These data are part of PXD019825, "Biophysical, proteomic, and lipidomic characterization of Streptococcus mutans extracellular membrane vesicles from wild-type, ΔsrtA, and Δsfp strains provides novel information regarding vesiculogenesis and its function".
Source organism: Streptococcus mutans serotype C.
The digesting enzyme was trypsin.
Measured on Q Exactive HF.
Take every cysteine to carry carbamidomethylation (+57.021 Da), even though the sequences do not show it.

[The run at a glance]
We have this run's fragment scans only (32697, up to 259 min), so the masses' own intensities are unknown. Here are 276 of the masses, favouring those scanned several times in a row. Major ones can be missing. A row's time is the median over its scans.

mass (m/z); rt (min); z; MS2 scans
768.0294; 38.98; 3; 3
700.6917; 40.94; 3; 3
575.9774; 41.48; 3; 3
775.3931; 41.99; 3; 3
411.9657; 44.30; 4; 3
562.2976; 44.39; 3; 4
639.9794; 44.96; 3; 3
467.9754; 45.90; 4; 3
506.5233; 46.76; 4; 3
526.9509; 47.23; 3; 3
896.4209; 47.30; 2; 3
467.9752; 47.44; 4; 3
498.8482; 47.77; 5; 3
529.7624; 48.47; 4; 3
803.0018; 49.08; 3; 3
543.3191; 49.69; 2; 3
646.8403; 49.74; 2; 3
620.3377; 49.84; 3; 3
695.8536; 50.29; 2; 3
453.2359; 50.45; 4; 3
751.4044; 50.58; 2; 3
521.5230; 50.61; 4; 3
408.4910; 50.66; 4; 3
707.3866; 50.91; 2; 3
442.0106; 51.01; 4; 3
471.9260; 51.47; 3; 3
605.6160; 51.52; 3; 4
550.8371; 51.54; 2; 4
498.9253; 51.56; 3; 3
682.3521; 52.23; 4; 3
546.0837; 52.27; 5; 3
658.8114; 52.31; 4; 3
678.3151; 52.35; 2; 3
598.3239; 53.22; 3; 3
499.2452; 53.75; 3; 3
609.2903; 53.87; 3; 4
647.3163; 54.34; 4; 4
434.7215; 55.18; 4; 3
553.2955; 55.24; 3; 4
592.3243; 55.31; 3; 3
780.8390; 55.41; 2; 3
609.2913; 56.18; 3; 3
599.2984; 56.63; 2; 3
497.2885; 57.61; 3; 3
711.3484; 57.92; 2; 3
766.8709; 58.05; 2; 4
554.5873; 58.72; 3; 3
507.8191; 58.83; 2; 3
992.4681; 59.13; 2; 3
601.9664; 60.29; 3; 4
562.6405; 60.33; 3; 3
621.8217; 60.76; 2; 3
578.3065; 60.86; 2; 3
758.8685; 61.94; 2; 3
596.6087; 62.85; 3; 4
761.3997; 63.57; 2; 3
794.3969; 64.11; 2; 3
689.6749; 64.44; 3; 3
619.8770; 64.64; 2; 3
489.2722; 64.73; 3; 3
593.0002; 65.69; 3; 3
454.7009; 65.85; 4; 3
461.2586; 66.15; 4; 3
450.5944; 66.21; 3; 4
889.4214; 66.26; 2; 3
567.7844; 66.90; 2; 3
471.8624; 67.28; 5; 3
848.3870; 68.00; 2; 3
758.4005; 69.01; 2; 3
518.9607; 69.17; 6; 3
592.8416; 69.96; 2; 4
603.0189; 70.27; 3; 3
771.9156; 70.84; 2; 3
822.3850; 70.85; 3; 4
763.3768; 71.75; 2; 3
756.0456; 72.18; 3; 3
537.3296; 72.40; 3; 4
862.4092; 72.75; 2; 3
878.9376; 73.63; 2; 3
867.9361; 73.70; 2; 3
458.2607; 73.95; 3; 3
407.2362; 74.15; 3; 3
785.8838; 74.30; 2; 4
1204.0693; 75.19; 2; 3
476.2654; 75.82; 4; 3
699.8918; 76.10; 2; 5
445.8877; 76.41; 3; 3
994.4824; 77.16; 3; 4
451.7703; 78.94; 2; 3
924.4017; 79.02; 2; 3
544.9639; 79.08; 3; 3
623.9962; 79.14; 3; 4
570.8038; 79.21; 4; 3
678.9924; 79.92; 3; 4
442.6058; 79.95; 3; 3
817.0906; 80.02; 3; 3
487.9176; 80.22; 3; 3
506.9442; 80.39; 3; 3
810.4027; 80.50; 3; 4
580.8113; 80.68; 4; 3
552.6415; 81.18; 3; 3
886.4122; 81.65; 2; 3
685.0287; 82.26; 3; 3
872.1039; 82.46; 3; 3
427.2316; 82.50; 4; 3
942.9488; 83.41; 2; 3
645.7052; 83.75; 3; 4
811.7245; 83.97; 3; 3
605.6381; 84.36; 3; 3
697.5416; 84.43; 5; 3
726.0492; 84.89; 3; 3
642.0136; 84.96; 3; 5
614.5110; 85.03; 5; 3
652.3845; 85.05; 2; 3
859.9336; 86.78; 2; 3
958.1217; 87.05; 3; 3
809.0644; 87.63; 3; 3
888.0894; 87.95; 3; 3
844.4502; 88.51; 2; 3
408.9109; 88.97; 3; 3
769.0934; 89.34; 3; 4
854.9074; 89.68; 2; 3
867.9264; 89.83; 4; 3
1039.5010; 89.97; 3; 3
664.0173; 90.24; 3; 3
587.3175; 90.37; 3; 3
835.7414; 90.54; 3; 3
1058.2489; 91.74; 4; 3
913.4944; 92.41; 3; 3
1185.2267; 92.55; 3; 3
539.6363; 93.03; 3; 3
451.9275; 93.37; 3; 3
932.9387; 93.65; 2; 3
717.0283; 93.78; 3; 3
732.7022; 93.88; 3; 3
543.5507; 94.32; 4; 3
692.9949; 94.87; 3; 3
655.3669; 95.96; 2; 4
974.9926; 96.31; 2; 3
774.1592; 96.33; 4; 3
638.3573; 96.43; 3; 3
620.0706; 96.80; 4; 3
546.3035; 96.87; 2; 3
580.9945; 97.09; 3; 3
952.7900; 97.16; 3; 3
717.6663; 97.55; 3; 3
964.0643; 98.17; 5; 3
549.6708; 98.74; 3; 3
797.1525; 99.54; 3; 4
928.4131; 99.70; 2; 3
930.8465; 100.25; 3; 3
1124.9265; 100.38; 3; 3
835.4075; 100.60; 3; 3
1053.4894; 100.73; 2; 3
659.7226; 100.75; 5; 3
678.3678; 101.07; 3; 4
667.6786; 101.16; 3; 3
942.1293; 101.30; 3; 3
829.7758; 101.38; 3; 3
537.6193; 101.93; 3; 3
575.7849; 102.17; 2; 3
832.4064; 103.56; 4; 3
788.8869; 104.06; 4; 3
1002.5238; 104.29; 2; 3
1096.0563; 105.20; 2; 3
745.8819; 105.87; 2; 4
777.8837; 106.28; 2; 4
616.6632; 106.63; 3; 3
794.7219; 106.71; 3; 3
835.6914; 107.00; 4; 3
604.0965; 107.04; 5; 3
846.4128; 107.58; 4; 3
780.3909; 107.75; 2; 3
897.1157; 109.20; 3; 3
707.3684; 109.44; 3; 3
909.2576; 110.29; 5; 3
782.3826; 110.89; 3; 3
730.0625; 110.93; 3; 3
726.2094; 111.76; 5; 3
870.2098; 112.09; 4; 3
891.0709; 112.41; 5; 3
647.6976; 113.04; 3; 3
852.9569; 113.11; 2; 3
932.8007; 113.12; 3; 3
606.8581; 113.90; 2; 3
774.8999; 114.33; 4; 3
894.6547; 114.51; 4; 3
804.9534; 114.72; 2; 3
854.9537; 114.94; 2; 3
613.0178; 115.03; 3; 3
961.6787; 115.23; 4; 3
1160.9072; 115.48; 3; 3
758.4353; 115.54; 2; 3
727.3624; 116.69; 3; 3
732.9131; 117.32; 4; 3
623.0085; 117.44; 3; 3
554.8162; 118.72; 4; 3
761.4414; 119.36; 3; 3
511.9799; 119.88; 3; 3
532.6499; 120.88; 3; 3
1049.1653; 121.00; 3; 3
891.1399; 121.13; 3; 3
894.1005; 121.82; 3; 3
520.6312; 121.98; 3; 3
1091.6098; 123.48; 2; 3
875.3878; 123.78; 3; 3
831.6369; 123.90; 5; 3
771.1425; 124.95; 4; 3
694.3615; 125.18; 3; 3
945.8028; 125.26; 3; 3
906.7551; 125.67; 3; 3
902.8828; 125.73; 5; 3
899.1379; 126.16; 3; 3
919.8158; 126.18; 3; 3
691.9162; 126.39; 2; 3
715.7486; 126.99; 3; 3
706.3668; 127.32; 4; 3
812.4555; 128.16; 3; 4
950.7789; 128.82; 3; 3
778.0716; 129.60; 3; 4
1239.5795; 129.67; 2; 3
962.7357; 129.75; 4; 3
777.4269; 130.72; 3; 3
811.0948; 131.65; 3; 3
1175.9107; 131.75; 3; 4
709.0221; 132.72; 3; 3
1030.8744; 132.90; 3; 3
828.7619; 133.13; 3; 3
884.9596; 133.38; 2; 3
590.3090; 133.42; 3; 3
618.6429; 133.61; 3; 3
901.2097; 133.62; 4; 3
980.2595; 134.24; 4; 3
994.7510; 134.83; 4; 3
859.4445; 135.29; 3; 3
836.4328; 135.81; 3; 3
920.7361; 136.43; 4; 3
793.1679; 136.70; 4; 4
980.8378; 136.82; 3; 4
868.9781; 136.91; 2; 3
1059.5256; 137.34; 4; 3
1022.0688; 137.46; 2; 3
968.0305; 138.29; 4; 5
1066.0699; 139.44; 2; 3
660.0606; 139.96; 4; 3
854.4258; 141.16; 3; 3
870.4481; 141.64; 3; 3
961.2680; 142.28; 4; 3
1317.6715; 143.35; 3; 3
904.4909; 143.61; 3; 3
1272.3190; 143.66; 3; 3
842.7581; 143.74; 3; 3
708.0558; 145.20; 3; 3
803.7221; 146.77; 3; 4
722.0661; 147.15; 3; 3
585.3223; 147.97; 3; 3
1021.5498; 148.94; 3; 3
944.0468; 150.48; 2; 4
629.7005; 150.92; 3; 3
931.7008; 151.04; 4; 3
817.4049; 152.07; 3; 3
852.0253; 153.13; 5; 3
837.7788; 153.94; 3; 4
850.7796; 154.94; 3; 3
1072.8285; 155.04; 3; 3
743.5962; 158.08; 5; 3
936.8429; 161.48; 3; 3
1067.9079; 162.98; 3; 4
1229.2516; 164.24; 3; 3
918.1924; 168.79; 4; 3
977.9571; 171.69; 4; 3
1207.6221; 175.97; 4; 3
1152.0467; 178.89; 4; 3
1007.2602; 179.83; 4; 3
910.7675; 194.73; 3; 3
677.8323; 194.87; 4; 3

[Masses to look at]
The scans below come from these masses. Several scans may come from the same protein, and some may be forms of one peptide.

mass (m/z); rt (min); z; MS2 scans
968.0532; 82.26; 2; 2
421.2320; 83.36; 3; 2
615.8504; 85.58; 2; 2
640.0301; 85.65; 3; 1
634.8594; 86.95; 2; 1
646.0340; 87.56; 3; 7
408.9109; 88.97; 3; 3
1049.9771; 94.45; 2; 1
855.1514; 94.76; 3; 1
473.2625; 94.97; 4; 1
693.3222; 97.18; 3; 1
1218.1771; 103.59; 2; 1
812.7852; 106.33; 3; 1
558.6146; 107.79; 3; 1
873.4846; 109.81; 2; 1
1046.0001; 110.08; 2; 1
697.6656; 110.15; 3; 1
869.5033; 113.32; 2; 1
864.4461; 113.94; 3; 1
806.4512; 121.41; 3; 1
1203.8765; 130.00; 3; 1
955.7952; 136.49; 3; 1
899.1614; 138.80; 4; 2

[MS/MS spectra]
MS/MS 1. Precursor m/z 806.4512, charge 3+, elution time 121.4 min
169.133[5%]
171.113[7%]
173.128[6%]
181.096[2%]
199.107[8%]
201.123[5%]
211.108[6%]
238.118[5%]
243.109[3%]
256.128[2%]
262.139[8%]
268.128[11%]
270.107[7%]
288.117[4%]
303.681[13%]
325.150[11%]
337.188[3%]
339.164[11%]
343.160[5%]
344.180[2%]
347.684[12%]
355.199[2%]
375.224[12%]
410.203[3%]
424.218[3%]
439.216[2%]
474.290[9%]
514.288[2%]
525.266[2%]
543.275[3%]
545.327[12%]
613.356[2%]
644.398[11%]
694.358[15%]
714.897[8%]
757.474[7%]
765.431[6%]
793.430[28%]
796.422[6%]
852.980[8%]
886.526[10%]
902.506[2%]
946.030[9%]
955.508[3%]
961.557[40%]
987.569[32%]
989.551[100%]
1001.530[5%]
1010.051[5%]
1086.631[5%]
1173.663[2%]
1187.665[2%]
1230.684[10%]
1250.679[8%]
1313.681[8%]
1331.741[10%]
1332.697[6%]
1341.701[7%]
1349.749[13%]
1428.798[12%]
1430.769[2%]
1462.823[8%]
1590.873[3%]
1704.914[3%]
Peak annotations: 171.11 = int. VA; 173.13 = int. VT-CO; 181.10 = int. PT-H2O; 199.11 = int. PT; 201.12 = int. VT; 211.11 = b2; 238.12 = int. PTG-H2O; 256.13 = int. PTG; 262.14 = y2; 268.13 = b3; 339.16 = b4; 343.16 = int. PTGS; 344.18 = int. TEL; 347.68 = b7++; 355.20 = int. VPTG; 375.22 = y3; 410.20 = b5; 474.29 = y4; 543.28 = int. PTGSVT; 545.33 = y5; 644.40 = y6; 694.36 = b7; 714.90 = y14++; 757.47 = y7; 765.43 = a8; 793.43 = b8; 886.53 = y8; 961.56 = a10; 987.57 = y9; 989.55 = b10; 1086.63 = y10; 1173.66 = y11; 1187.67 = b12; 1230.68 = y12; 1313.68 = b14-H2O; 1331.74 = y13; 1428.80 = y14; 1430.77 = b15
Top candidate: LD(-18.01)GAAQRVPVPTGSVTELVAVLDK
Conf.: probable, 90%
Lower-ranked matches: none
Protein: Glyceraldehyde-3-phosphate dehydrogenase (gapC, Q8DVV3)

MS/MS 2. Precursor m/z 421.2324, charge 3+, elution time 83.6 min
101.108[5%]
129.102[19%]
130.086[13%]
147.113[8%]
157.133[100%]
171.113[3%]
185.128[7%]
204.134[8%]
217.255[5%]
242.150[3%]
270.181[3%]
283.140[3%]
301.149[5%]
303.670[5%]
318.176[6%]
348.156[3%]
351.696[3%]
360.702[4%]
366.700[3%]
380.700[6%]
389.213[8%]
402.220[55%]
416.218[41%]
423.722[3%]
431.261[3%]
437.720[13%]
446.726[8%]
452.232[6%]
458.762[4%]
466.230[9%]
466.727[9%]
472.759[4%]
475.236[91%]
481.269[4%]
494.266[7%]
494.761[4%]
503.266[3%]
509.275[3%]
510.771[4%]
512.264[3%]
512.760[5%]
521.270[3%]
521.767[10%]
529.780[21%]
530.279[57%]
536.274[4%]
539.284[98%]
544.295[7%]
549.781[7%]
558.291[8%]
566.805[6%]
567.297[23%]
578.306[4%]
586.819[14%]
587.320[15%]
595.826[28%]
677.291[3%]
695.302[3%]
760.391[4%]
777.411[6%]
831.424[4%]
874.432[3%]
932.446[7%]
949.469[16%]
Peak annotations: 101.11 = imm. K; 129.10 = y1-H2O; 130.09 = y1-NH3; 147.11 = y1; 157.13 = a2; 171.11 = int. IG; 185.13 = b2; 204.13 = y2; 242.15 = b3; 270.18 = int. GLV; 301.15 = y3-NH3; 318.18 = y3; 348.16 = y6++; 431.26 = y4; 510.77 = y9++; 530.28 = y10-H2O++; 539.28 = y10++; 586.82 = y11-H2O++; 587.32 = y11-H2O++ isotope; 595.83 = y11++; 677.29 = y6-H2O; 695.30 = y6; 831.42 = b8
Top candidate: AIGLVIPELNGK + a calcium ion in place of two protons (+37.947 Da) (site open)
Conf.: probable, 90%
Lower-ranked matches: none
Protein: Glyceraldehyde-3-phosphate dehydrogenase (gapC, Q8DVV3)

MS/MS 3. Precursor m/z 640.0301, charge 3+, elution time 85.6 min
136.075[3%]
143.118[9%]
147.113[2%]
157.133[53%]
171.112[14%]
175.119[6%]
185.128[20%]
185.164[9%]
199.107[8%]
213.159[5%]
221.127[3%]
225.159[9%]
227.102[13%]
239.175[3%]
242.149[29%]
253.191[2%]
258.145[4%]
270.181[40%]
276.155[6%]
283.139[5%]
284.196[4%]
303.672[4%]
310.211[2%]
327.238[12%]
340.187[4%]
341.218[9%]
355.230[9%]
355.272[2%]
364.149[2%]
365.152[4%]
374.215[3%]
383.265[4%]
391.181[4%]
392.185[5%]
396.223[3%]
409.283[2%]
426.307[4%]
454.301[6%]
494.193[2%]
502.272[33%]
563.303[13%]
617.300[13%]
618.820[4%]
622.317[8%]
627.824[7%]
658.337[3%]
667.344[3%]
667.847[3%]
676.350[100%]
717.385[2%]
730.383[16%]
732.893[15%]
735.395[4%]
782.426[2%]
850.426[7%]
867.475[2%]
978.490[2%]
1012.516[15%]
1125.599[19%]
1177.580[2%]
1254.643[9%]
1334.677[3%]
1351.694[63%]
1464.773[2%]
Compared with scan 2, the neutral mass is about 656.39 Da heavier. The peaks in common include scan 2's b2 and b3. Shifted by that mass, divided by the ion's charge: that scan's y6 to 1351.69 (y13 here), y6++ to 676.35 (y13++ here), y10++ to 867.48 (y17++ here).
Peak annotations: 143.12 = int. IG-CO; 157.13 = a2; 171.11 = int. IG; 175.12 = y1; 185.13 = b2; 185.16 = int. LV-CO; 199.11 = int. PE-CO; 213.16 = int. LV; 227.10 = int. PE; 242.15 = b3; 270.18 = int. GLV; 283.14 = int. N(-17.03)GK; 284.20 = int. IGL; 310.21 = int. VIP; 327.24 = a4; 340.19 = int. IPE; 355.23 = b4; 374.22 = y3; 383.27 = int. IGLV; 396.22 = int. LN(-17.03)GK; 426.31 = a5; 454.30 = b5; 502.27 = y5; 563.30 = y11++; 617.30 = y6; 618.82 = y12-H2O++; 622.32 = int. PELN(-17.03)GK; 627.82 = y12++; 667.34 = y13-H2O++; 667.85 = y13-H2O++ isotope; 676.35 = y13++; 730.38 = y7; 732.89 = y14++; 782.43 = y15++; 867.48 = y17++; 1012.52 = y10; 1125.60 = y11; 1254.64 = y12; 1334.68 = y13-NH3; 1351.69 = y13; 1464.77 = y14
Top candidate: AIGLVIPELN(-17.03)GKLDGAAQR
Conf.: likely, 75%
Lower-ranked matches: none
Protein: Glyceraldehyde-3-phosphate dehydrogenase (gapC, Q8DVV3), if the peptide is right

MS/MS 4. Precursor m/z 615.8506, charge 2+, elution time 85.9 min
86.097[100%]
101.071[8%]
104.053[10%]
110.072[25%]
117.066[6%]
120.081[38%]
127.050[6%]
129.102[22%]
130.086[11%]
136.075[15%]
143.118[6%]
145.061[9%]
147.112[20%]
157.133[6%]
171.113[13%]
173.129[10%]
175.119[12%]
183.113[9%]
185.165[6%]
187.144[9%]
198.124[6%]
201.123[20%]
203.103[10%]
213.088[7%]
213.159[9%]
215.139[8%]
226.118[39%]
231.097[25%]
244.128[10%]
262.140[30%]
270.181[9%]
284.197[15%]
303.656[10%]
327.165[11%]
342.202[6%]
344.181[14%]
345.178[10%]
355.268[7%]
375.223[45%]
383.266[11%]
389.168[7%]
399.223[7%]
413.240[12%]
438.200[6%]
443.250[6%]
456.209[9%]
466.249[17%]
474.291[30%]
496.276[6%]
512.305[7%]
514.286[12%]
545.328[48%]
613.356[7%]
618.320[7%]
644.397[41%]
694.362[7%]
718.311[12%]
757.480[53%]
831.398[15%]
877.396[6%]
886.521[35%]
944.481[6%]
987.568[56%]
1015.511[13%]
Relative to scan 1, this peptide measures about 1186.65 Da lighter. Recurring here: that scan's y2, y3, y4, y5, y6, y7, y8 and y9. Moved by the same mass: that scan's b15 to 244.13 (b3 here).
Peak annotations: 86.10 = imm. L/I; 117.07 = a2; 127.05 = b2-H2O; 129.10 = y1-H2O; 130.09 = y1-NH3; 143.12 = int. VA-CO; 145.06 = b2; 147.11 = y1; 171.11 = int. VA; 173.13 = int. VT-CO; 183.11 = int. VT-H2O; 185.17 = int. LV-CO; 201.12 = int. VT; 203.10 = int. TE-CO; 213.09 = int. TE-H2O; 213.16 = int. LV; 226.12 = b3-H2O; 231.10 = int. TE; 244.13 = b3; 262.14 = y2; 270.18 = int. VAV; 284.20 = int. LVA; 327.17 = b4-H2O; 342.20 = int. ELV; 344.18 = int. TEL; 345.18 = b4; 375.22 = y3; 383.27 = int. LVAV; 399.22 = int. AVLD; 413.24 = int. ELVA; 443.25 = int. VTEL; 456.21 = b5-H2O; 474.29 = y4; 545.33 = y5; 644.40 = y6; 757.48 = y7; 886.52 = y8; 987.57 = y9
Top candidate: GSVTELVAVLDK
Conf.: confident, 99%
Lower-ranked matches: none
Protein: Glyceraldehyde-3-phosphate dehydrogenase (gapC, Q8DVV3)

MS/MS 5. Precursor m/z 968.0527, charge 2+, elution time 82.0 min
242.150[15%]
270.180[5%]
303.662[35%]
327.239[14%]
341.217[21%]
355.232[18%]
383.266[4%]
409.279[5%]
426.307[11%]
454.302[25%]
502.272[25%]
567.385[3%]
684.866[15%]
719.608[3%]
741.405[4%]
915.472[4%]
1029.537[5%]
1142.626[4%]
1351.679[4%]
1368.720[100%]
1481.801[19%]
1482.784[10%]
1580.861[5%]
Relative to scan 2, the neutral mass is about 673.42 Da heavier. Recurring here: scan 2's b3. Shifted by that mass, divided by the ion's charge: that scan's y6 to 1368.72 (y13 here), y6++ to 684.87 (y13++ here).
Peak annotations: 242.15 = b3; 270.18 = int. GLV; 327.24 = a4; 355.23 = b4; 383.27 = int. IGLV; 426.31 = a5; 454.30 = b5; 502.27 = y5; 567.39 = b6; 684.87 = y13++; 741.41 = y14++; 1029.54 = y10; 1142.63 = y11; 1368.72 = y13; 1481.80 = y14; 1580.86 = y15
Top candidate: AIGLVIPELNGKLDGAAQR
Conf.: probable, 90%
Lower-ranked matches: none
Protein: Glyceraldehyde-3-phosphate dehydrogenase (gapC, Q8DVV3)

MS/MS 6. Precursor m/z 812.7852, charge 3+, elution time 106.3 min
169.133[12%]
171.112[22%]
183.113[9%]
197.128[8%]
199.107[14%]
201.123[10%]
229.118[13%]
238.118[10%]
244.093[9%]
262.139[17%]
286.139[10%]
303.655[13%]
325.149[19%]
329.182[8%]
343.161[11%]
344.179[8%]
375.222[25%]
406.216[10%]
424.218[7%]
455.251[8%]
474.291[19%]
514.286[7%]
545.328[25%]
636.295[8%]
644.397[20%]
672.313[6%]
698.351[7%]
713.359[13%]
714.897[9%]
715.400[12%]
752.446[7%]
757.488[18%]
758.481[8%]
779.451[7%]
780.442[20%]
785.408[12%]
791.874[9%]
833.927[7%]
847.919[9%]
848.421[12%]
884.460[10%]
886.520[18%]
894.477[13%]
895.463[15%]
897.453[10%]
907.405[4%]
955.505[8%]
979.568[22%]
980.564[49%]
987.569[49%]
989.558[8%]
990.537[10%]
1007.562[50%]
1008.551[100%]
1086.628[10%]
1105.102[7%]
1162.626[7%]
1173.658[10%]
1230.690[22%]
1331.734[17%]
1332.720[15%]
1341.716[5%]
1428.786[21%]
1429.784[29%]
Peak annotations: 201.12 = a2; 229.12 = b2; 244.09 = int. DGA; 262.14 = y2; 286.14 = b3; 343.16 = int. PTGS; 344.18 = int. TEL; 375.22 = y3; 474.29 = y4; 545.33 = y5; 644.40 = y6; 714.90 = y14++; 715.40 = y14++ isotope; 886.52 = y8; 979.57 = a10; 980.56 = a10 isotope; 987.57 = y9; 989.56 = b10-H2O; 990.54 = b10-NH3; 1007.56 = b10; 1086.63 = y10; 1173.66 = y11; 1230.69 = y12; 1331.73 = y13; 1428.79 = y14; 1429.78 = y14 isotope
Top candidate: LDGAAQRVPVPTGSVTELVAVLDK selected as M+1
Conf.: possible, 50%
Lower-ranked matches: LDGAAQ(+0.98)RVPVPTGSVTELVAVLDK [unlikely, 20%]; LDGAAQR(+0.98)VPVPTGSVTELVAVLDK [unlikely, 15%]
Protein: Glyceraldehyde-3-phosphate dehydrogenase (gapC, Q8DVV3)

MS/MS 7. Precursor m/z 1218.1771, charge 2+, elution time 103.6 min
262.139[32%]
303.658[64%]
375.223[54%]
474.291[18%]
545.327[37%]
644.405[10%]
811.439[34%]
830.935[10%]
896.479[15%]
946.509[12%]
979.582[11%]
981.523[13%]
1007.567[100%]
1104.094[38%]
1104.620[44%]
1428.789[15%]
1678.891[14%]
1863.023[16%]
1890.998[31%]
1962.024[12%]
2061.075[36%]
Compared with scan 1, the neutral mass is about 18.01 Da heavier. Recurring here: scan 1's y2, y3, y4, y5, y6 and y14. Moved by the same mass: scan 1's b8 to 811.44, b10 to 1007.57.
Peak annotations: 262.14 = y2; 375.22 = y3; 474.29 = y4; 545.33 = y5; 644.41 = y6; 811.44 = b8; 830.94 = b17-H2O++; 896.48 = b18++; 981.52 = b20++; 1007.57 = b10; 1104.62 = b11; 1428.79 = y14; 1678.89 = b17; 1863.02 = y18-NH3; 1891.00 = b19
Top candidate: LDGAAQRVPVPTGSVTELVAVLDK
Conf.: probable, 90%
Lower-ranked matches: none
Protein: Glyceraldehyde-3-phosphate dehydrogenase (gapC, Q8DVV3)

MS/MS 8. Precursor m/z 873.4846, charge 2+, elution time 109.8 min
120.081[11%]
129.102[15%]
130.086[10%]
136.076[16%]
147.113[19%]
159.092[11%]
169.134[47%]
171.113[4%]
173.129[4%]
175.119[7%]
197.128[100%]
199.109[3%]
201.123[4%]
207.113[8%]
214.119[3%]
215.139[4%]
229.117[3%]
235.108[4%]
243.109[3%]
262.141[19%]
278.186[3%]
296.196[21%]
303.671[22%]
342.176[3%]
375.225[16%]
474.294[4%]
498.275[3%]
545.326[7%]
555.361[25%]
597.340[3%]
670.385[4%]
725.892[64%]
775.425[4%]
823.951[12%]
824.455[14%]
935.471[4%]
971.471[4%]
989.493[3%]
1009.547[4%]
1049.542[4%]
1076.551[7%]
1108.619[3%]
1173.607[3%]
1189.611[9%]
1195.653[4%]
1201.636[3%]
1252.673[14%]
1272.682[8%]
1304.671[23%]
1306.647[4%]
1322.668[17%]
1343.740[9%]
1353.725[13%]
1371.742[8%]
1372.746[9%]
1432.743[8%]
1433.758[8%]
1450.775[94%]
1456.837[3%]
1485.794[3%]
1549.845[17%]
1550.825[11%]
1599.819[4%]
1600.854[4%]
Against scan 4, this peptide measures about 515.27 Da heavier. Recurring here: that scan's y1, y2, y3, y4 and y5.
Peak annotations: 129.10 = y1-H2O; 130.09 = y1-NH3; 147.11 = y1; 169.13 = a2; 171.11 = int. VA; 173.13 = int. VT-CO; 197.13 = b2; 199.11 = int. PT; 201.12 = int. VT; 229.12 = int. LD; 262.14 = y2; 278.19 = b3-H2O; 296.20 = b3; 375.23 = y3; 474.29 = y4; 545.33 = y5; 725.89 = y14++; 775.43 = y15++; 823.95 = y16++; 824.46 = y16++ isotope; 971.47 = b10-H2O; 989.49 = b10; 1009.55 = y9; 1108.62 = y10; 1195.65 = y11; 1201.64 = b12; 1252.67 = y12; 1272.68 = b13; 1353.73 = y13; 1371.74 = b14; 1372.75 = b14 isotope; 1433.76 = y14-NH3; 1450.78 = y14; 1549.85 = y15
Top candidate: VPVPTGSVTELVAVLDK with a sodium ion in place of a proton (+21.982 Da) (unlocalised)
Conf.: probable, 90%
Lower-ranked matches: none
Protein: Glyceraldehyde-3-phosphate dehydrogenase (gapC, Q8DVV3)

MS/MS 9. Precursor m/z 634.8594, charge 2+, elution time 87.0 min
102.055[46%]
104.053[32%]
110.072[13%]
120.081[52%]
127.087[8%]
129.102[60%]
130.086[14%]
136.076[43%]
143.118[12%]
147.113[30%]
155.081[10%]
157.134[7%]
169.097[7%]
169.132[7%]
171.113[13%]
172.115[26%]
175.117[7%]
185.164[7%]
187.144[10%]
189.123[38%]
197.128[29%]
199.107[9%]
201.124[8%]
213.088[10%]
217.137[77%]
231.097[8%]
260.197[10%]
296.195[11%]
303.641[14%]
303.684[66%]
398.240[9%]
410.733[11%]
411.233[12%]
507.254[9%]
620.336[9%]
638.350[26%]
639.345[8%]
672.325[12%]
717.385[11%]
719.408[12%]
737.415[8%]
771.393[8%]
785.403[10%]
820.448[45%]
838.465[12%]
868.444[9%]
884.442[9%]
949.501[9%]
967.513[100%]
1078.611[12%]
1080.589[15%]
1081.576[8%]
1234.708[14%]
Peak annotations: 102.06 = imm. E; 169.13 = a2; 171.11 = y2-H2O; 189.12 = y2; 197.13 = b2; 296.20 = b3; 620.34 = b7-H2O; 638.35 = b7; 719.41 = b8-H2O; 737.42 = b8; 820.45 = b9-H2O; 838.47 = b9; 949.50 = b10-H2O; 967.51 = b10; 1080.59 = b11
Top candidate: VPVPTGSVTELVA
Conf.: confident, 99%
Lower-ranked matches: none
Protein: Glyceraldehyde-3-phosphate dehydrogenase (gapC, Q8DVV3)

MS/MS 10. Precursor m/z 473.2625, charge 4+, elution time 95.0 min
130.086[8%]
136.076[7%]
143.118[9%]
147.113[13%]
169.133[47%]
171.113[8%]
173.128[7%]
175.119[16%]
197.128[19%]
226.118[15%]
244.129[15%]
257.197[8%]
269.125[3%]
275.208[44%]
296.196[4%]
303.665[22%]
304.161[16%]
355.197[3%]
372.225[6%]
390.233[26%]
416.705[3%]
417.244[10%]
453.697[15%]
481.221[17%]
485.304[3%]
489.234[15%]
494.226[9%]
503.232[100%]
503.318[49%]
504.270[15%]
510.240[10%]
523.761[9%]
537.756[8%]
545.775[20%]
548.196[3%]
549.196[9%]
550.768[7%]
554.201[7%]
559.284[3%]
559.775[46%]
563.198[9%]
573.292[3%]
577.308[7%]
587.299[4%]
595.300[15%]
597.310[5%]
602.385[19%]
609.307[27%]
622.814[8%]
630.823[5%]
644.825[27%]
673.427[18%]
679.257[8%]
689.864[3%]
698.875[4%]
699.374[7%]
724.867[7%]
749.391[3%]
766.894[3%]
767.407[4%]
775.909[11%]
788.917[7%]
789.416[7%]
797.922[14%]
Compared with scan 8, this peptide measures about 144.07 Da heavier. The peaks in common include that scan's b2, b3 and y1. Shifted by that mass, divided by the ion's charge: that scan's y14++ to 797.92 (y15++ here).
Peak annotations: 130.09 = y1-NH3; 147.11 = y1; 169.13 = a2; 197.13 = b2; 226.12 = int. GSV-H2O; 244.13 = int. GSV; 257.20 = y2-H2O; 275.21 = y2; 296.20 = b3; 355.20 = int. VPTG; 372.23 = y3-H2O; 390.23 = y3; 485.30 = y4-H2O; 503.32 = y4; 577.31 = y10++; 602.39 = y5; 673.43 = y6; 689.86 = y13-H2O++; 698.88 = y13++; 749.39 = y14++; 788.92 = y15-H2O++; 789.42 = y15-NH3++; 797.92 = y15++
Top candidate: VPVPTGSVTELVAVLDKK + a calcium ion in place of two protons (+37.947 Da) (site open)
Conf.: probable, 90%
Lower-ranked matches: none
Protein: Glyceraldehyde-3-phosphate dehydrogenase (gapC, Q8DVV3)

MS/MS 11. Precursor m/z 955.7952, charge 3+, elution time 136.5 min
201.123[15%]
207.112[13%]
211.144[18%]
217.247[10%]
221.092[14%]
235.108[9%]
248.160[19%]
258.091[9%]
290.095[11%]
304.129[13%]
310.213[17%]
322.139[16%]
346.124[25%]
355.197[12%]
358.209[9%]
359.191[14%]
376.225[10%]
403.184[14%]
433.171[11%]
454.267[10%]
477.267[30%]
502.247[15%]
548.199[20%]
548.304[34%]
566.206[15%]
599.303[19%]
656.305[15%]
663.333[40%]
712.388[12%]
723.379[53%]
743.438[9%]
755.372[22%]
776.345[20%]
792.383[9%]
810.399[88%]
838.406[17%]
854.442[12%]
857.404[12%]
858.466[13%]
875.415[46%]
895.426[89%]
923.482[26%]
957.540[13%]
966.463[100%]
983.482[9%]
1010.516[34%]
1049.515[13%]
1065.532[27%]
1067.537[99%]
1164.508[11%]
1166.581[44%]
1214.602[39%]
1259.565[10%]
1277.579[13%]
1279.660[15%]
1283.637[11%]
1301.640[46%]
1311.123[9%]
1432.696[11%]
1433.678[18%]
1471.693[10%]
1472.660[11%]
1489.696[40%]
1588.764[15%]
Peak annotations: 201.12 = int. SL; 207.11 = int. SF-CO; 211.14 = int. PI; 221.09 = b2; 235.11 = int. SF; 248.16 = y2; 290.10 = int. SSD; 304.13 = b3-H2O; 310.21 = int. PIV; 322.14 = b3; 346.12 = int. TED; 358.21 = y3-H2O; 359.19 = y3-NH3; 403.18 = int. SSDI; 433.17 = b4-H2O; 477.27 = y4; 548.20 = b5-H2O; 548.30 = y5; 566.21 = b5; 599.30 = int. PIVSSD; 663.33 = y6; 776.35 = b7; 792.38 = y7-H2O; 810.40 = y7; 857.40 = b8-H2O; 875.42 = b8; 923.48 = y8; 1010.52 = y9; 1067.54 = y10; 1164.51 = b11; 1214.60 = y11; 1277.58 = b12; 1283.64 = y12-H2O; 1301.64 = y12; 1433.68 = b14; 1471.69 = y14-H2O; 1472.66 = y14-NH3; 1489.70 = y14; 1588.76 = y15
Top candidate: GYTEDPIVSSDIVGMSFGSLFDATQTK
Conf.: probable, 90%
Lower-ranked matches: none
Protein: Glyceraldehyde-3-phosphate dehydrogenase (gapC, Q8DVV3)

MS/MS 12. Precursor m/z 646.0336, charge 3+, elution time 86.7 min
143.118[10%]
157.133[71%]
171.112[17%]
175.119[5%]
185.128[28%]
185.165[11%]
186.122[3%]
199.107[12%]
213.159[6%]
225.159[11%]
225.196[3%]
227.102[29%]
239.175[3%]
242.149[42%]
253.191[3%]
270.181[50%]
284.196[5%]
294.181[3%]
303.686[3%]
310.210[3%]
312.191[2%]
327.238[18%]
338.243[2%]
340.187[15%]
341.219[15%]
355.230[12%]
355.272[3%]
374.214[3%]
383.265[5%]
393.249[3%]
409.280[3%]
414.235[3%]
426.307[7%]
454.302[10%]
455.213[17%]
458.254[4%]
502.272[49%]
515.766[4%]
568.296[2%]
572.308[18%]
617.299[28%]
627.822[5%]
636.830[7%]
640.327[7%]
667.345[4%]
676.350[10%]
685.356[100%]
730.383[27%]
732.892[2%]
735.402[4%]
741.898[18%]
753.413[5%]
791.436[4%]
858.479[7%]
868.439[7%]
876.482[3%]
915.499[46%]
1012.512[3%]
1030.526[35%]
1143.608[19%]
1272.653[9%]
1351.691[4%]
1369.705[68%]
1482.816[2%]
Against scan 5, the neutral mass is about 0.99 Da heavier. Recurring here: that scan's b3, b4, b5 and y5. Shifted by that mass, divided by the ion's charge: that scan's y10 to 1030.53, y11 to 1143.61, y13 to 1369.71, y13++ to 685.36, y14++ to 741.90.
Peak annotations: 143.12 = int. IG-CO; 157.13 = a2; 171.11 = int. IG; 175.12 = y1; 185.13 = b2; 185.17 = int. LV-CO; 186.12 = int. GK; 199.11 = int. PE-CO; 213.16 = int. LV; 227.10 = int. PE; 242.15 = b3; 270.18 = int. GLV; 284.20 = int. IGL; 310.21 = int. VIP; 327.24 = a4; 340.19 = int. IPE; 355.23 = b4; 374.21 = y3; 383.27 = int. IGLV; 414.24 = int. LN(+0.98)GK; 426.31 = a5; 454.30 = b5; 455.21 = int. PELN(+0.98); 458.25 = y9++; 502.27 = y5; 515.77 = y10++; 572.31 = y11++; 617.30 = y6; 627.82 = y12-H2O++; 636.83 = y12++; 640.33 = int. PELN(+0.98)GK; 676.35 = y13-H2O++; 685.36 = y13++; 730.38 = y7; 732.89 = y14-H2O++; 741.90 = y14++; 791.44 = y15++; 858.48 = y8; 876.48 = y17++; 915.50 = y9; 1012.51 = y10-H2O; 1030.53 = y10; 1143.61 = y11; 1272.65 = y12; 1351.69 = y13-H2O; 1369.71 = y13
Top candidate: AIGLVIPELN(+0.98)GKLDGAAQR
Conf.: confident, 99%
Lower-ranked matches: none
Protein: Glyceraldehyde-3-phosphate dehydrogenase (gapC, Q8DVV3)

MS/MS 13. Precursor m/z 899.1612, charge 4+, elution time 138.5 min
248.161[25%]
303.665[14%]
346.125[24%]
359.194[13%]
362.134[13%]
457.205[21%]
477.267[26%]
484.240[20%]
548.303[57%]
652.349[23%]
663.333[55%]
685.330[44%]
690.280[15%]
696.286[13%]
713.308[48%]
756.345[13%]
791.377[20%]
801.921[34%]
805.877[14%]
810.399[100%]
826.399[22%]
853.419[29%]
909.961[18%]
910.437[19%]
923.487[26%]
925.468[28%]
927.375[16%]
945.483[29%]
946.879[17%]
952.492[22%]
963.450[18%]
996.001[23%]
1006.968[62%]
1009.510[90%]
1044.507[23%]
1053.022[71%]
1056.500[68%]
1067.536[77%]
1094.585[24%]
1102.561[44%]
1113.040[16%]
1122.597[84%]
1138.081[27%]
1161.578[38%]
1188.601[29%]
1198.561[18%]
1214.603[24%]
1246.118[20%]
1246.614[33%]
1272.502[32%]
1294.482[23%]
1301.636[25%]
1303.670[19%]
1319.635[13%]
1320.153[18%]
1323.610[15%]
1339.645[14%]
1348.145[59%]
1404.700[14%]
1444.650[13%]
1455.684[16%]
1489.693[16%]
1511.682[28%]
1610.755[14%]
Peak annotations: none
Top candidate: no confident match

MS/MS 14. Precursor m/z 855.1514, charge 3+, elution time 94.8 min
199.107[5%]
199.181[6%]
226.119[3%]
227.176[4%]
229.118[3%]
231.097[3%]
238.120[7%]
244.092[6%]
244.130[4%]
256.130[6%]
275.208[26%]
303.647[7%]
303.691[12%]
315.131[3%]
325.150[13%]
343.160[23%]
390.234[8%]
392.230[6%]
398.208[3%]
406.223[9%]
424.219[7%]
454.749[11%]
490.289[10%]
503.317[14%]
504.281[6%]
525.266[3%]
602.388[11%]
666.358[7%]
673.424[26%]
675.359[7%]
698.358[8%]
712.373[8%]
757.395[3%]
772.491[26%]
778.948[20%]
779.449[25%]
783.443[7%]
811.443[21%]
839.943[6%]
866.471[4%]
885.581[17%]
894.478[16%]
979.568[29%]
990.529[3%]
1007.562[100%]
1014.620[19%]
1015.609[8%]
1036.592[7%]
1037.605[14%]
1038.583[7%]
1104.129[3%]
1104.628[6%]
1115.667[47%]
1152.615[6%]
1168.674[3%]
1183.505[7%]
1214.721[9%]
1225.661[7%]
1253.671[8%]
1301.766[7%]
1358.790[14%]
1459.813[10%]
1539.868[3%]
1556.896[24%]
Relative to scan 7, this peptide measures about 128.09 Da heavier. Shared peaks include scan 7's b8, b10 and b11. Shifted by that mass: scan 7's y2 to 390.23 (y3 here), y3 to 503.32 (y4 here), y4 to 602.39 (y5 here), y5 to 673.42 (y6 here), y6 to 772.49 (y7 here).
Peak annotations: 199.11 = int. PT; 229.12 = b2; 231.10 = int. TE; 238.12 = int. PTG-H2O; 244.09 = int. DGA; 244.13 = int. DK; 256.13 = int. PTG; 275.21 = y2; 315.13 = int. DGAA; 343.16 = int. PTGS; 390.23 = y3; 406.22 = b8++; 454.75 = b9++; 503.32 = y4; 504.28 = b10++; 602.39 = y5; 666.36 = b14-H2O++; 673.42 = y6; 675.36 = b14++; 712.37 = b7; 772.49 = y7; 778.95 = y15++; 779.45 = y15++ isotope; 783.44 = a8; 811.44 = b8; 839.94 = b17++; 885.58 = y8; 979.57 = a10; 990.53 = b10-NH3; 1007.56 = b10; 1014.62 = y9; 1104.13 = y21++; 1104.63 = b11; 1115.67 = y10; 1214.72 = y11; 1301.77 = y12; 1358.79 = y13; 1539.87 = y15-NH3; 1556.90 = y15
Top candidate: LDGAAQRVPVPTGSVTELVAVLDKK
Conf.: confident, 99%
Lower-ranked matches: none
Protein: Glyceraldehyde-3-phosphate dehydrogenase (gapC, Q8DVV3)

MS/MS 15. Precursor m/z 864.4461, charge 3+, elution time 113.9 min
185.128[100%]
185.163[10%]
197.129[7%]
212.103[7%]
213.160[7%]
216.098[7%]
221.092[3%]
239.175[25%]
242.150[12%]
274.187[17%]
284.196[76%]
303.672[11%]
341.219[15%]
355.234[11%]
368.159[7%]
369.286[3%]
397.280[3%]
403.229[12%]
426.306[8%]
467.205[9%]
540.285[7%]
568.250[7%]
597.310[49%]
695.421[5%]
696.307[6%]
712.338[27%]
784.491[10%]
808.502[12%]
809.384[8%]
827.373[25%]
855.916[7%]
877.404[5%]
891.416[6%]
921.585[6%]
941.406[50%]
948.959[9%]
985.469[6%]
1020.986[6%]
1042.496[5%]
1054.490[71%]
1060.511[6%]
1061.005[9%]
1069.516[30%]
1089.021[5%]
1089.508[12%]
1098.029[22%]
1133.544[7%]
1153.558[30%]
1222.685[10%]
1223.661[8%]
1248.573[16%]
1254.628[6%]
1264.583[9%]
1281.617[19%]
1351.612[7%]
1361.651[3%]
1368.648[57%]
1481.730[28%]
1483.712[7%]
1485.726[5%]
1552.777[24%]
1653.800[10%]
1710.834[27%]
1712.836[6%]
Peak annotations: none
Top candidate: not identified

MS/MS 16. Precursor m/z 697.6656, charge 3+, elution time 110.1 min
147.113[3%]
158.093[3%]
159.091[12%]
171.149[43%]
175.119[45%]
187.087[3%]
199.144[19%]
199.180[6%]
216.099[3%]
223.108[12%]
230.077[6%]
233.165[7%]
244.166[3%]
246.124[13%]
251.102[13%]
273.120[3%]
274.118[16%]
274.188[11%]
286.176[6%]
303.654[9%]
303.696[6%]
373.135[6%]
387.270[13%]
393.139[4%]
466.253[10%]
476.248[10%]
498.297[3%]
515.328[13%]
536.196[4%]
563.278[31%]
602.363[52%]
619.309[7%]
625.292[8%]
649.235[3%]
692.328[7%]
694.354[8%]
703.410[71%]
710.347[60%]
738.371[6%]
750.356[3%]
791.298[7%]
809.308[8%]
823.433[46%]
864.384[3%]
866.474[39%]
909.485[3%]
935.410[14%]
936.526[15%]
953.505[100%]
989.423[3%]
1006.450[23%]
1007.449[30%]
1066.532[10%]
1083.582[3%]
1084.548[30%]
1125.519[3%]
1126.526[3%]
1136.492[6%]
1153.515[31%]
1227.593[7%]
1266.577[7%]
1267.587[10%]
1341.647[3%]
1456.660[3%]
Peak annotations: 158.09 = y1-NH3; 159.09 = imm. W; 171.15 = a2; 175.12 = y1; 199.14 = b2; 216.10 = int. SQ; 223.11 = int. SY-CO; 230.08 = int. DN; 246.12 = int. SW-CO; 251.10 = int. SY; 274.12 = int. SW; 274.19 = y2; 286.18 = b3; 373.14 = int. DNE(+14.02); 387.27 = y3; 393.14 = int. YDN; 515.33 = y4; 536.20 = int. YDNE(+14.02); 602.36 = y5; 703.41 = y6; 864.38 = b7; 866.47 = y7; 953.51 = y8; 1007.45 = b8; 1066.53 = y9-H2O; 1084.55 = y9; 1227.59 = y10; 1341.65 = y11
Top candidate: VVSWYDNE(+14.02)MSYTSQLVR
Conf.: probable, 90%
Lower-ranked matches: none
Protein: Glyceraldehyde-3-phosphate dehydrogenase (gapC, Q8DVV3)

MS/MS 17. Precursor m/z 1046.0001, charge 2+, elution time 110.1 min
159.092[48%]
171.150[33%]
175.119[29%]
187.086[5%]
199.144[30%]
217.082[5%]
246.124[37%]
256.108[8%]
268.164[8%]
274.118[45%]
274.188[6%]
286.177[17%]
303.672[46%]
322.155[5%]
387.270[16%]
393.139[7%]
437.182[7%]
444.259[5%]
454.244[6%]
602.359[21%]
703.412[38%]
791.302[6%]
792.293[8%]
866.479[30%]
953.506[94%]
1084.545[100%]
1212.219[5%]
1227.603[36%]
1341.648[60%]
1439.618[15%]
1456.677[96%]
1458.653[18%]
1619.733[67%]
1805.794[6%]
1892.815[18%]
Same neutral mass as scan 16, in a different charge state and at about the same time. Recurring here: scan 16's y3, y5, y6, y7, y8, y9, y10 and y11.
Peak annotations: 159.09 = imm. W; 171.15 = a2; 175.12 = y1; 199.14 = b2; 246.12 = int. SW-CO; 256.11 = int. SW-H2O; 268.16 = b3-H2O; 274.12 = int. SW; 274.19 = y2; 286.18 = b3; 387.27 = y3; 393.14 = int. YDN; 437.18 = int. SWY; 454.24 = b4-H2O; 602.36 = y5; 703.41 = y6; 866.48 = y7; 953.51 = y8; 1084.55 = y9; 1227.60 = y10; 1341.65 = y11; 1456.68 = y12; 1619.73 = y13; 1805.79 = y14; 1892.82 = y15
Top candidate: VVSWYDNE(+14.02)MSYTSQLVR
Conf.: probable, 90%
Lower-ranked matches: none
Protein: Glyceraldehyde-3-phosphate dehydrogenase (gapC, Q8DVV3)

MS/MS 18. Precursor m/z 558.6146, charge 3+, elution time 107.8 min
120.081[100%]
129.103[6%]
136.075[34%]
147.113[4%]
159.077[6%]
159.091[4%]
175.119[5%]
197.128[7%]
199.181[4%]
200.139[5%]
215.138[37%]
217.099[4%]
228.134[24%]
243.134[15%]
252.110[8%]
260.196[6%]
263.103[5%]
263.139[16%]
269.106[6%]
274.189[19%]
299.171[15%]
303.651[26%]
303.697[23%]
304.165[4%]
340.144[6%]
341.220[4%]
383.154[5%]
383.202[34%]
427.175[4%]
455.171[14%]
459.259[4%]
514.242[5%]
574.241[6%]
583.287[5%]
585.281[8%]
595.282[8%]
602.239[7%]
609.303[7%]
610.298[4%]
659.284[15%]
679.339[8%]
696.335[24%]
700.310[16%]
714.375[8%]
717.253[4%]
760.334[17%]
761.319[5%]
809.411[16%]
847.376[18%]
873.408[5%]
Peak annotations: 120.08 = imm. F; 200.14 = a2; 228.13 = b2; 340.14 = int. AMH; 341.22 = b3; 383.20 = y3; 455.17 = int. DAMH; 514.24 = y4; 585.28 = y5; 700.31 = y6; 714.38 = b7; 847.38 = y7
Top candidate: INIQSSAIFDAMHNL
Conf.: confident, 99%
Lower-ranked matches: none
Protein: UPF0237 protein SMU_72 (SMU_72, Q8DWH8)

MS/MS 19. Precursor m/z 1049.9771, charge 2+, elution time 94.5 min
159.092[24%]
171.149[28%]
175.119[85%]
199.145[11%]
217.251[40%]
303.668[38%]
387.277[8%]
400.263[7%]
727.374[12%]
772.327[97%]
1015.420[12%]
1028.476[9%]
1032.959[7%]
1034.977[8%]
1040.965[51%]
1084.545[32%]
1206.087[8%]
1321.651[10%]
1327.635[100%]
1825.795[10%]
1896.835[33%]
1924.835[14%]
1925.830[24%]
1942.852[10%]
Peak annotations: 159.09 = imm. W; 171.15 = a2; 175.12 = y1; 199.15 = b2; 387.28 = y3; 772.33 = b6; 1015.42 = b8; 1040.97 = precursor-H2O++; 1084.55 = y9; 1327.64 = y11; 1825.80 = b15; 1924.84 = b16; 1925.83 = b16 isotope
Top candidate: VVSWYDNEMSYTSQLVR with a sodium ion in place of a proton (+21.982 Da) (unlocalised)
Conf.: possible, 40%
Lower-ranked matches: none
Protein: Glyceraldehyde-3-phosphate dehydrogenase (gapC, Q8DVV3), if the peptide is right

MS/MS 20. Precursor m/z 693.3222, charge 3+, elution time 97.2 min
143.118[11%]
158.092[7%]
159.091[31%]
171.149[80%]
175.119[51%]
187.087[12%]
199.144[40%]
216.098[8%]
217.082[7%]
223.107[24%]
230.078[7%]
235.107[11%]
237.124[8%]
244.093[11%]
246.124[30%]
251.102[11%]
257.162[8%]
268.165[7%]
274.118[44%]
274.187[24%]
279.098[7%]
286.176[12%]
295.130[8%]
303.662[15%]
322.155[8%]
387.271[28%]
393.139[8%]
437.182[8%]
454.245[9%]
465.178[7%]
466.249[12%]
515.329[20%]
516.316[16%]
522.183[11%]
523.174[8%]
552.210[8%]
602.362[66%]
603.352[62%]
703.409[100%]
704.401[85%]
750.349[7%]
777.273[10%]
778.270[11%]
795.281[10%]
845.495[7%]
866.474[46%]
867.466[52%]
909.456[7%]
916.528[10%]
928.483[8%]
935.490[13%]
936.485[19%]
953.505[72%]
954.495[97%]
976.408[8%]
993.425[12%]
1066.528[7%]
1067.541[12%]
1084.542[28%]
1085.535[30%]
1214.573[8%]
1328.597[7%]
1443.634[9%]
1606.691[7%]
Relative to scan 16, this peptide measures about 13.03 Da lighter. The peaks in common include scan 16's y2, y3, y4, y5, y6, y7, y8 and y9.
Peak annotations: 158.09 = y1-NH3; 159.09 = imm. W; 171.15 = a2; 175.12 = y1; 199.14 = b2; 216.10 = int. SQ; 223.11 = int. SY-CO; 246.12 = int. SW-CO; 251.10 = int. SY; 257.16 = y2-NH3; 268.17 = b3-H2O; 274.12 = int. SW; 274.19 = y2; 279.10 = int. YD; 286.18 = b3; 387.27 = y3; 437.18 = int. SWY; 454.25 = b4-H2O; 465.18 = int. WYD; 515.33 = y4; 552.21 = int. SWYD; 602.36 = y5; 703.41 = y6; 750.35 = b6; 866.47 = y7; 935.49 = y8-H2O; 936.49 = y8-NH3; 953.51 = y8; 976.41 = b8-H2O; 1066.53 = y9-H2O; 1084.54 = y9; 1443.63 = y12; 1606.69 = y13
Top candidate: VVSWYDN(+0.98)EMSYTSQLVR
Conf.: likely, 75%
Lower-ranked matches: VVSWYDNEMSYTSQLVR selected as M+1 [unlikely, 10%]
Protein: Glyceraldehyde-3-phosphate dehydrogenase (gapC, Q8DVV3)

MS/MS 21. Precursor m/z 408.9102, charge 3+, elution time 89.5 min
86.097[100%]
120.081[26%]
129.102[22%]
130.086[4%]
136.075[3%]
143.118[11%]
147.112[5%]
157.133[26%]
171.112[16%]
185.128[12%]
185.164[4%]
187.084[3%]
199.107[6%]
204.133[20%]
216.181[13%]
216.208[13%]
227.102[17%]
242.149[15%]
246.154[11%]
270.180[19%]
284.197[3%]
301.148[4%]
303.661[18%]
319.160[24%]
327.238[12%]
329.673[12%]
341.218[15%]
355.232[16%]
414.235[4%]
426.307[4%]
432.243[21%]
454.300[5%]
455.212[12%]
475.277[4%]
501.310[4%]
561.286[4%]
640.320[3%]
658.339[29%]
Compared with scan 12, the neutral mass is about 711.37 Da lighter. The peaks in common include scan 12's b2, b3, b4 and b5. Moved by the same mass: scan 12's y8 to 147.11 (y1 here), y9 to 204.13 (y2 here), y10 to 319.16 (y3 here), y11 to 432.24 (y4 here), y12 to 561.29 (y5 here).
Peak annotations: 86.10 = imm. L/I; 129.10 = y1-H2O; 130.09 = y1-NH3; 143.12 = int. IG-CO; 147.11 = y1; 157.13 = a2; 171.11 = int. IG; 185.13 = b2; 199.11 = int. PE-CO; 204.13 = y2; 227.10 = int. PE; 242.15 = b3; 270.18 = int. GLV; 284.20 = int. IGL; 301.15 = y3-H2O; 319.16 = y3; 327.24 = a4; 329.67 = y6++; 355.23 = b4; 414.24 = y4-H2O; 426.31 = a5; 432.24 = y4; 454.30 = b5; 455.21 = int. PELN(+0.98); 561.29 = y5; 640.32 = y6-H2O; 658.34 = y6
Top candidate: AIGLVIPELN(+0.98)GK
Conf.: confident, 99%
Lower-ranked matches: none
Protein: Glyceraldehyde-3-phosphate dehydrogenase (gapC, Q8DVV3)

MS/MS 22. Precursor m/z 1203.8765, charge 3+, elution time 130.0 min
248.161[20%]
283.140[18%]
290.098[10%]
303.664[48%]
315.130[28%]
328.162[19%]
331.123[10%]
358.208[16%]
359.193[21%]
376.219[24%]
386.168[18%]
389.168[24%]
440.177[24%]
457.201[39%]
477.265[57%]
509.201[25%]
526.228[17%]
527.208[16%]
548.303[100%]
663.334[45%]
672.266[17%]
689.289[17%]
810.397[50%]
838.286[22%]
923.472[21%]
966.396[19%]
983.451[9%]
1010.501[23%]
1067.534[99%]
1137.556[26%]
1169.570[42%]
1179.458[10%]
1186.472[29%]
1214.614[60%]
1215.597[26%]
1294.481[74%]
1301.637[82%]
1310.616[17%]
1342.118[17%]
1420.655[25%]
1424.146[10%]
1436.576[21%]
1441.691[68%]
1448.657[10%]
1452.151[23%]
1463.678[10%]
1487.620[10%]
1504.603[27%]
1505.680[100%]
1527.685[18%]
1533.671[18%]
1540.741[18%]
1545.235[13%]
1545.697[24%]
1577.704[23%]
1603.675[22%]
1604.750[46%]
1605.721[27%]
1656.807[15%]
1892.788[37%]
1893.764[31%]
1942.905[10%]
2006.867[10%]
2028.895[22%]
Relative to scan 11, this peptide measures about 744.24 Da heavier. Shared peaks include that scan's y5, y6, y7, y8, y9, y10, y11 and y12.
Peak annotations: 248.16 = y2; 290.10 = int. SSD; 315.13 = int. ANE; 328.16 = b4; 331.12 = int. NES; 358.21 = y3-H2O; 359.19 = y3-NH3; 376.22 = y3; 386.17 = int. AANE; 389.17 = int. VSSD; 440.18 = b5-NH3; 457.20 = b5; 477.27 = y4; 526.23 = b6-H2O; 527.21 = b6-NH3; 548.30 = y5; 663.33 = y6; 689.29 = b7-H2O; 810.40 = y7; 923.47 = y8; 1010.50 = y9; 1067.53 = y10; 1179.46 = b11; 1214.61 = y11; 1294.48 = b12; 1301.64 = y12; 1342.12 = y25++; 1441.69 = y14-CH4SO; 1448.66 = y13; 1452.15 = y27++; 1487.62 = b14-NH3; 1504.60 = b14; 1505.68 = y14; 1533.67 = y28++; 1603.68 = b15; 1604.75 = y15; 1892.79 = b18
Top candidate: AAANESYGYTEDPIVSSDIVGM(+15.99)SFGSLFDATQTK plus a sodium ion in place of a proton (+21.982 Da), site not determined
Conf.: probable, 90%
Lower-ranked matches: none
Protein: Glyceraldehyde-3-phosphate dehydrogenase (gapC, Q8DVV3)

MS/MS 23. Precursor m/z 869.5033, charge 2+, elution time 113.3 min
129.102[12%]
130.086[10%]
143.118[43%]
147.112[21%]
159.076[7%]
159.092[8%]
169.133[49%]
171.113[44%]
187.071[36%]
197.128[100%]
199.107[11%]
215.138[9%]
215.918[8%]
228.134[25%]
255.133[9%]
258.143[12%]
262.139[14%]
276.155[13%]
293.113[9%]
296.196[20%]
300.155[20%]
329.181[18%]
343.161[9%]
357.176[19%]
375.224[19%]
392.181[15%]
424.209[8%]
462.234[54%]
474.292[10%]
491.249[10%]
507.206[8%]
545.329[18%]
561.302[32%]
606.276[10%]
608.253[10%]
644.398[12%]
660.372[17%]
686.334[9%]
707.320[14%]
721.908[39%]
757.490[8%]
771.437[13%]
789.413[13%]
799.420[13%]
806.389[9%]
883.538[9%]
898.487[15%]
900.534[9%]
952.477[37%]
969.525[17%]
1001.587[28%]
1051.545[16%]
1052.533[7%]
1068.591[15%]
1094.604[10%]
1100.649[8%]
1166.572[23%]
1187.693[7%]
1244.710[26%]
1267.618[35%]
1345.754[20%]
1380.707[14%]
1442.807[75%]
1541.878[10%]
Against scan 8, this peptide measures about 7.96 Da lighter. Recurring here: scan 8's b2, b3, y1, y2, y3, y4 and y5. Shifted by that mass: that scan's y9 to 1001.59, y10 to 1100.65, y11 to 1187.69, y12 to 1244.71, y13 to 1345.75.
Peak annotations: 129.10 = y1-H2O; 130.09 = y1-NH3; 143.12 = int. VA-CO; 147.11 = y1; 159.08 = int. TG; 169.13 = a2; 171.11 = int. VA; 197.13 = b2; 199.11 = int. PT; 262.14 = y2; 296.20 = b3; 343.16 = int. PTGS; 375.22 = y3; 474.29 = y4; 545.33 = y5; 644.40 = y6; 721.91 = y14++; 771.44 = y15++; 900.53 = y8; 1001.59 = y9; 1094.60 = b11; 1100.65 = y10; 1187.69 = y11; 1244.71 = y12; 1345.75 = y13; 1442.81 = y14; 1541.88 = y15
Top candidate: VPVPTGSVTE(+14.02)LVAVLDK
Conf.: probable, 90%
Lower-ranked matches: none
Protein: Glyceraldehyde-3-phosphate dehydrogenase (gapC, Q8DVV3)

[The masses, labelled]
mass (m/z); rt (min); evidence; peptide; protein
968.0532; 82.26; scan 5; AIGLVIPELNGKLDGAAQR; gapC
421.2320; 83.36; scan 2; AIGLVIPELNGK plus a calcium ion in place of two protons (+37.947 Da), site not determined; gapC
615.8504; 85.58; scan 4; GSVTELVAVLDK; gapC
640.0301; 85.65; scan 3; AIGLVIPELN(-17.03)GKLDGAAQR (uncertain); gapC, if the peptide is right
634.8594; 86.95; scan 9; VPVPTGSVTELVA; gapC
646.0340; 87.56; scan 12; AIGLVIPELN(+0.98)GKLDGAAQR; gapC
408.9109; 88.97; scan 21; AIGLVIPELN(+0.98)GK; gapC
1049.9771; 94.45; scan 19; VVSWYDNEMSYTSQLVR + a sodium ion in place of a proton (+21.982 Da) (site open) (only a guess); gapC, if the peptide is right
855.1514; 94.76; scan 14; LDGAAQRVPVPTGSVTELVAVLDKK; gapC
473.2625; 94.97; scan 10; VPVPTGSVTELVAVLDKK + a calcium ion in place of two protons (+37.947 Da) (site open); gapC
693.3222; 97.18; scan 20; VVSWYDN(+0.98)EMSYTSQLVR (modification uncertain); gapC
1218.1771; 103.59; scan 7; LDGAAQRVPVPTGSVTELVAVLDK; gapC
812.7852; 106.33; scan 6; LDGAAQRVPVPTGSVTELVAVLDK selected as M+1 (modification uncertain); gapC
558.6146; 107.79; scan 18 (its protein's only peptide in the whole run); INIQSSAIFDAMHNL; SMU_72 (rests on one peptide)
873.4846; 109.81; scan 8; VPVPTGSVTELVAVLDK with a sodium ion in place of a proton (+21.982 Da) (unlocalised); gapC
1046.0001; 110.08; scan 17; VVSWYDNE(+14.02)MSYTSQLVR; gapC
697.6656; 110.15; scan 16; VVSWYDNE(+14.02)MSYTSQLVR; gapC
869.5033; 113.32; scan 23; VPVPTGSVTE(+14.02)LVAVLDK; gapC
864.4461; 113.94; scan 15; no label; -
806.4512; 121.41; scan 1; LD(-18.01)GAAQRVPVPTGSVTELVAVLDK; gapC
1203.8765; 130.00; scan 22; AAANESYGYTEDPIVSSDIVGM(+15.99)SFGSLFDATQTK and a sodium ion in place of a proton (+21.982 Da), position not fixed by the fragments; gapC
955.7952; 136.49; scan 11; GYTEDPIVSSDIVGMSFGSLFDATQTK; gapC
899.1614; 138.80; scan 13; no label; -

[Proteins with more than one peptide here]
- Scans 1, 2, 4, 5, 6, 7, 8, 9, 10, 11, 12, 14, 16, 17, 20, 21, 22 and 23: 11 peptides of Glyceraldehyde-3-phosphate dehydrogenase (gapC, Q8DVV3). These scans cover residues 218-254, 266-299 and 311-327 of its 337 residues. Scans 3 and 19 may belong here too.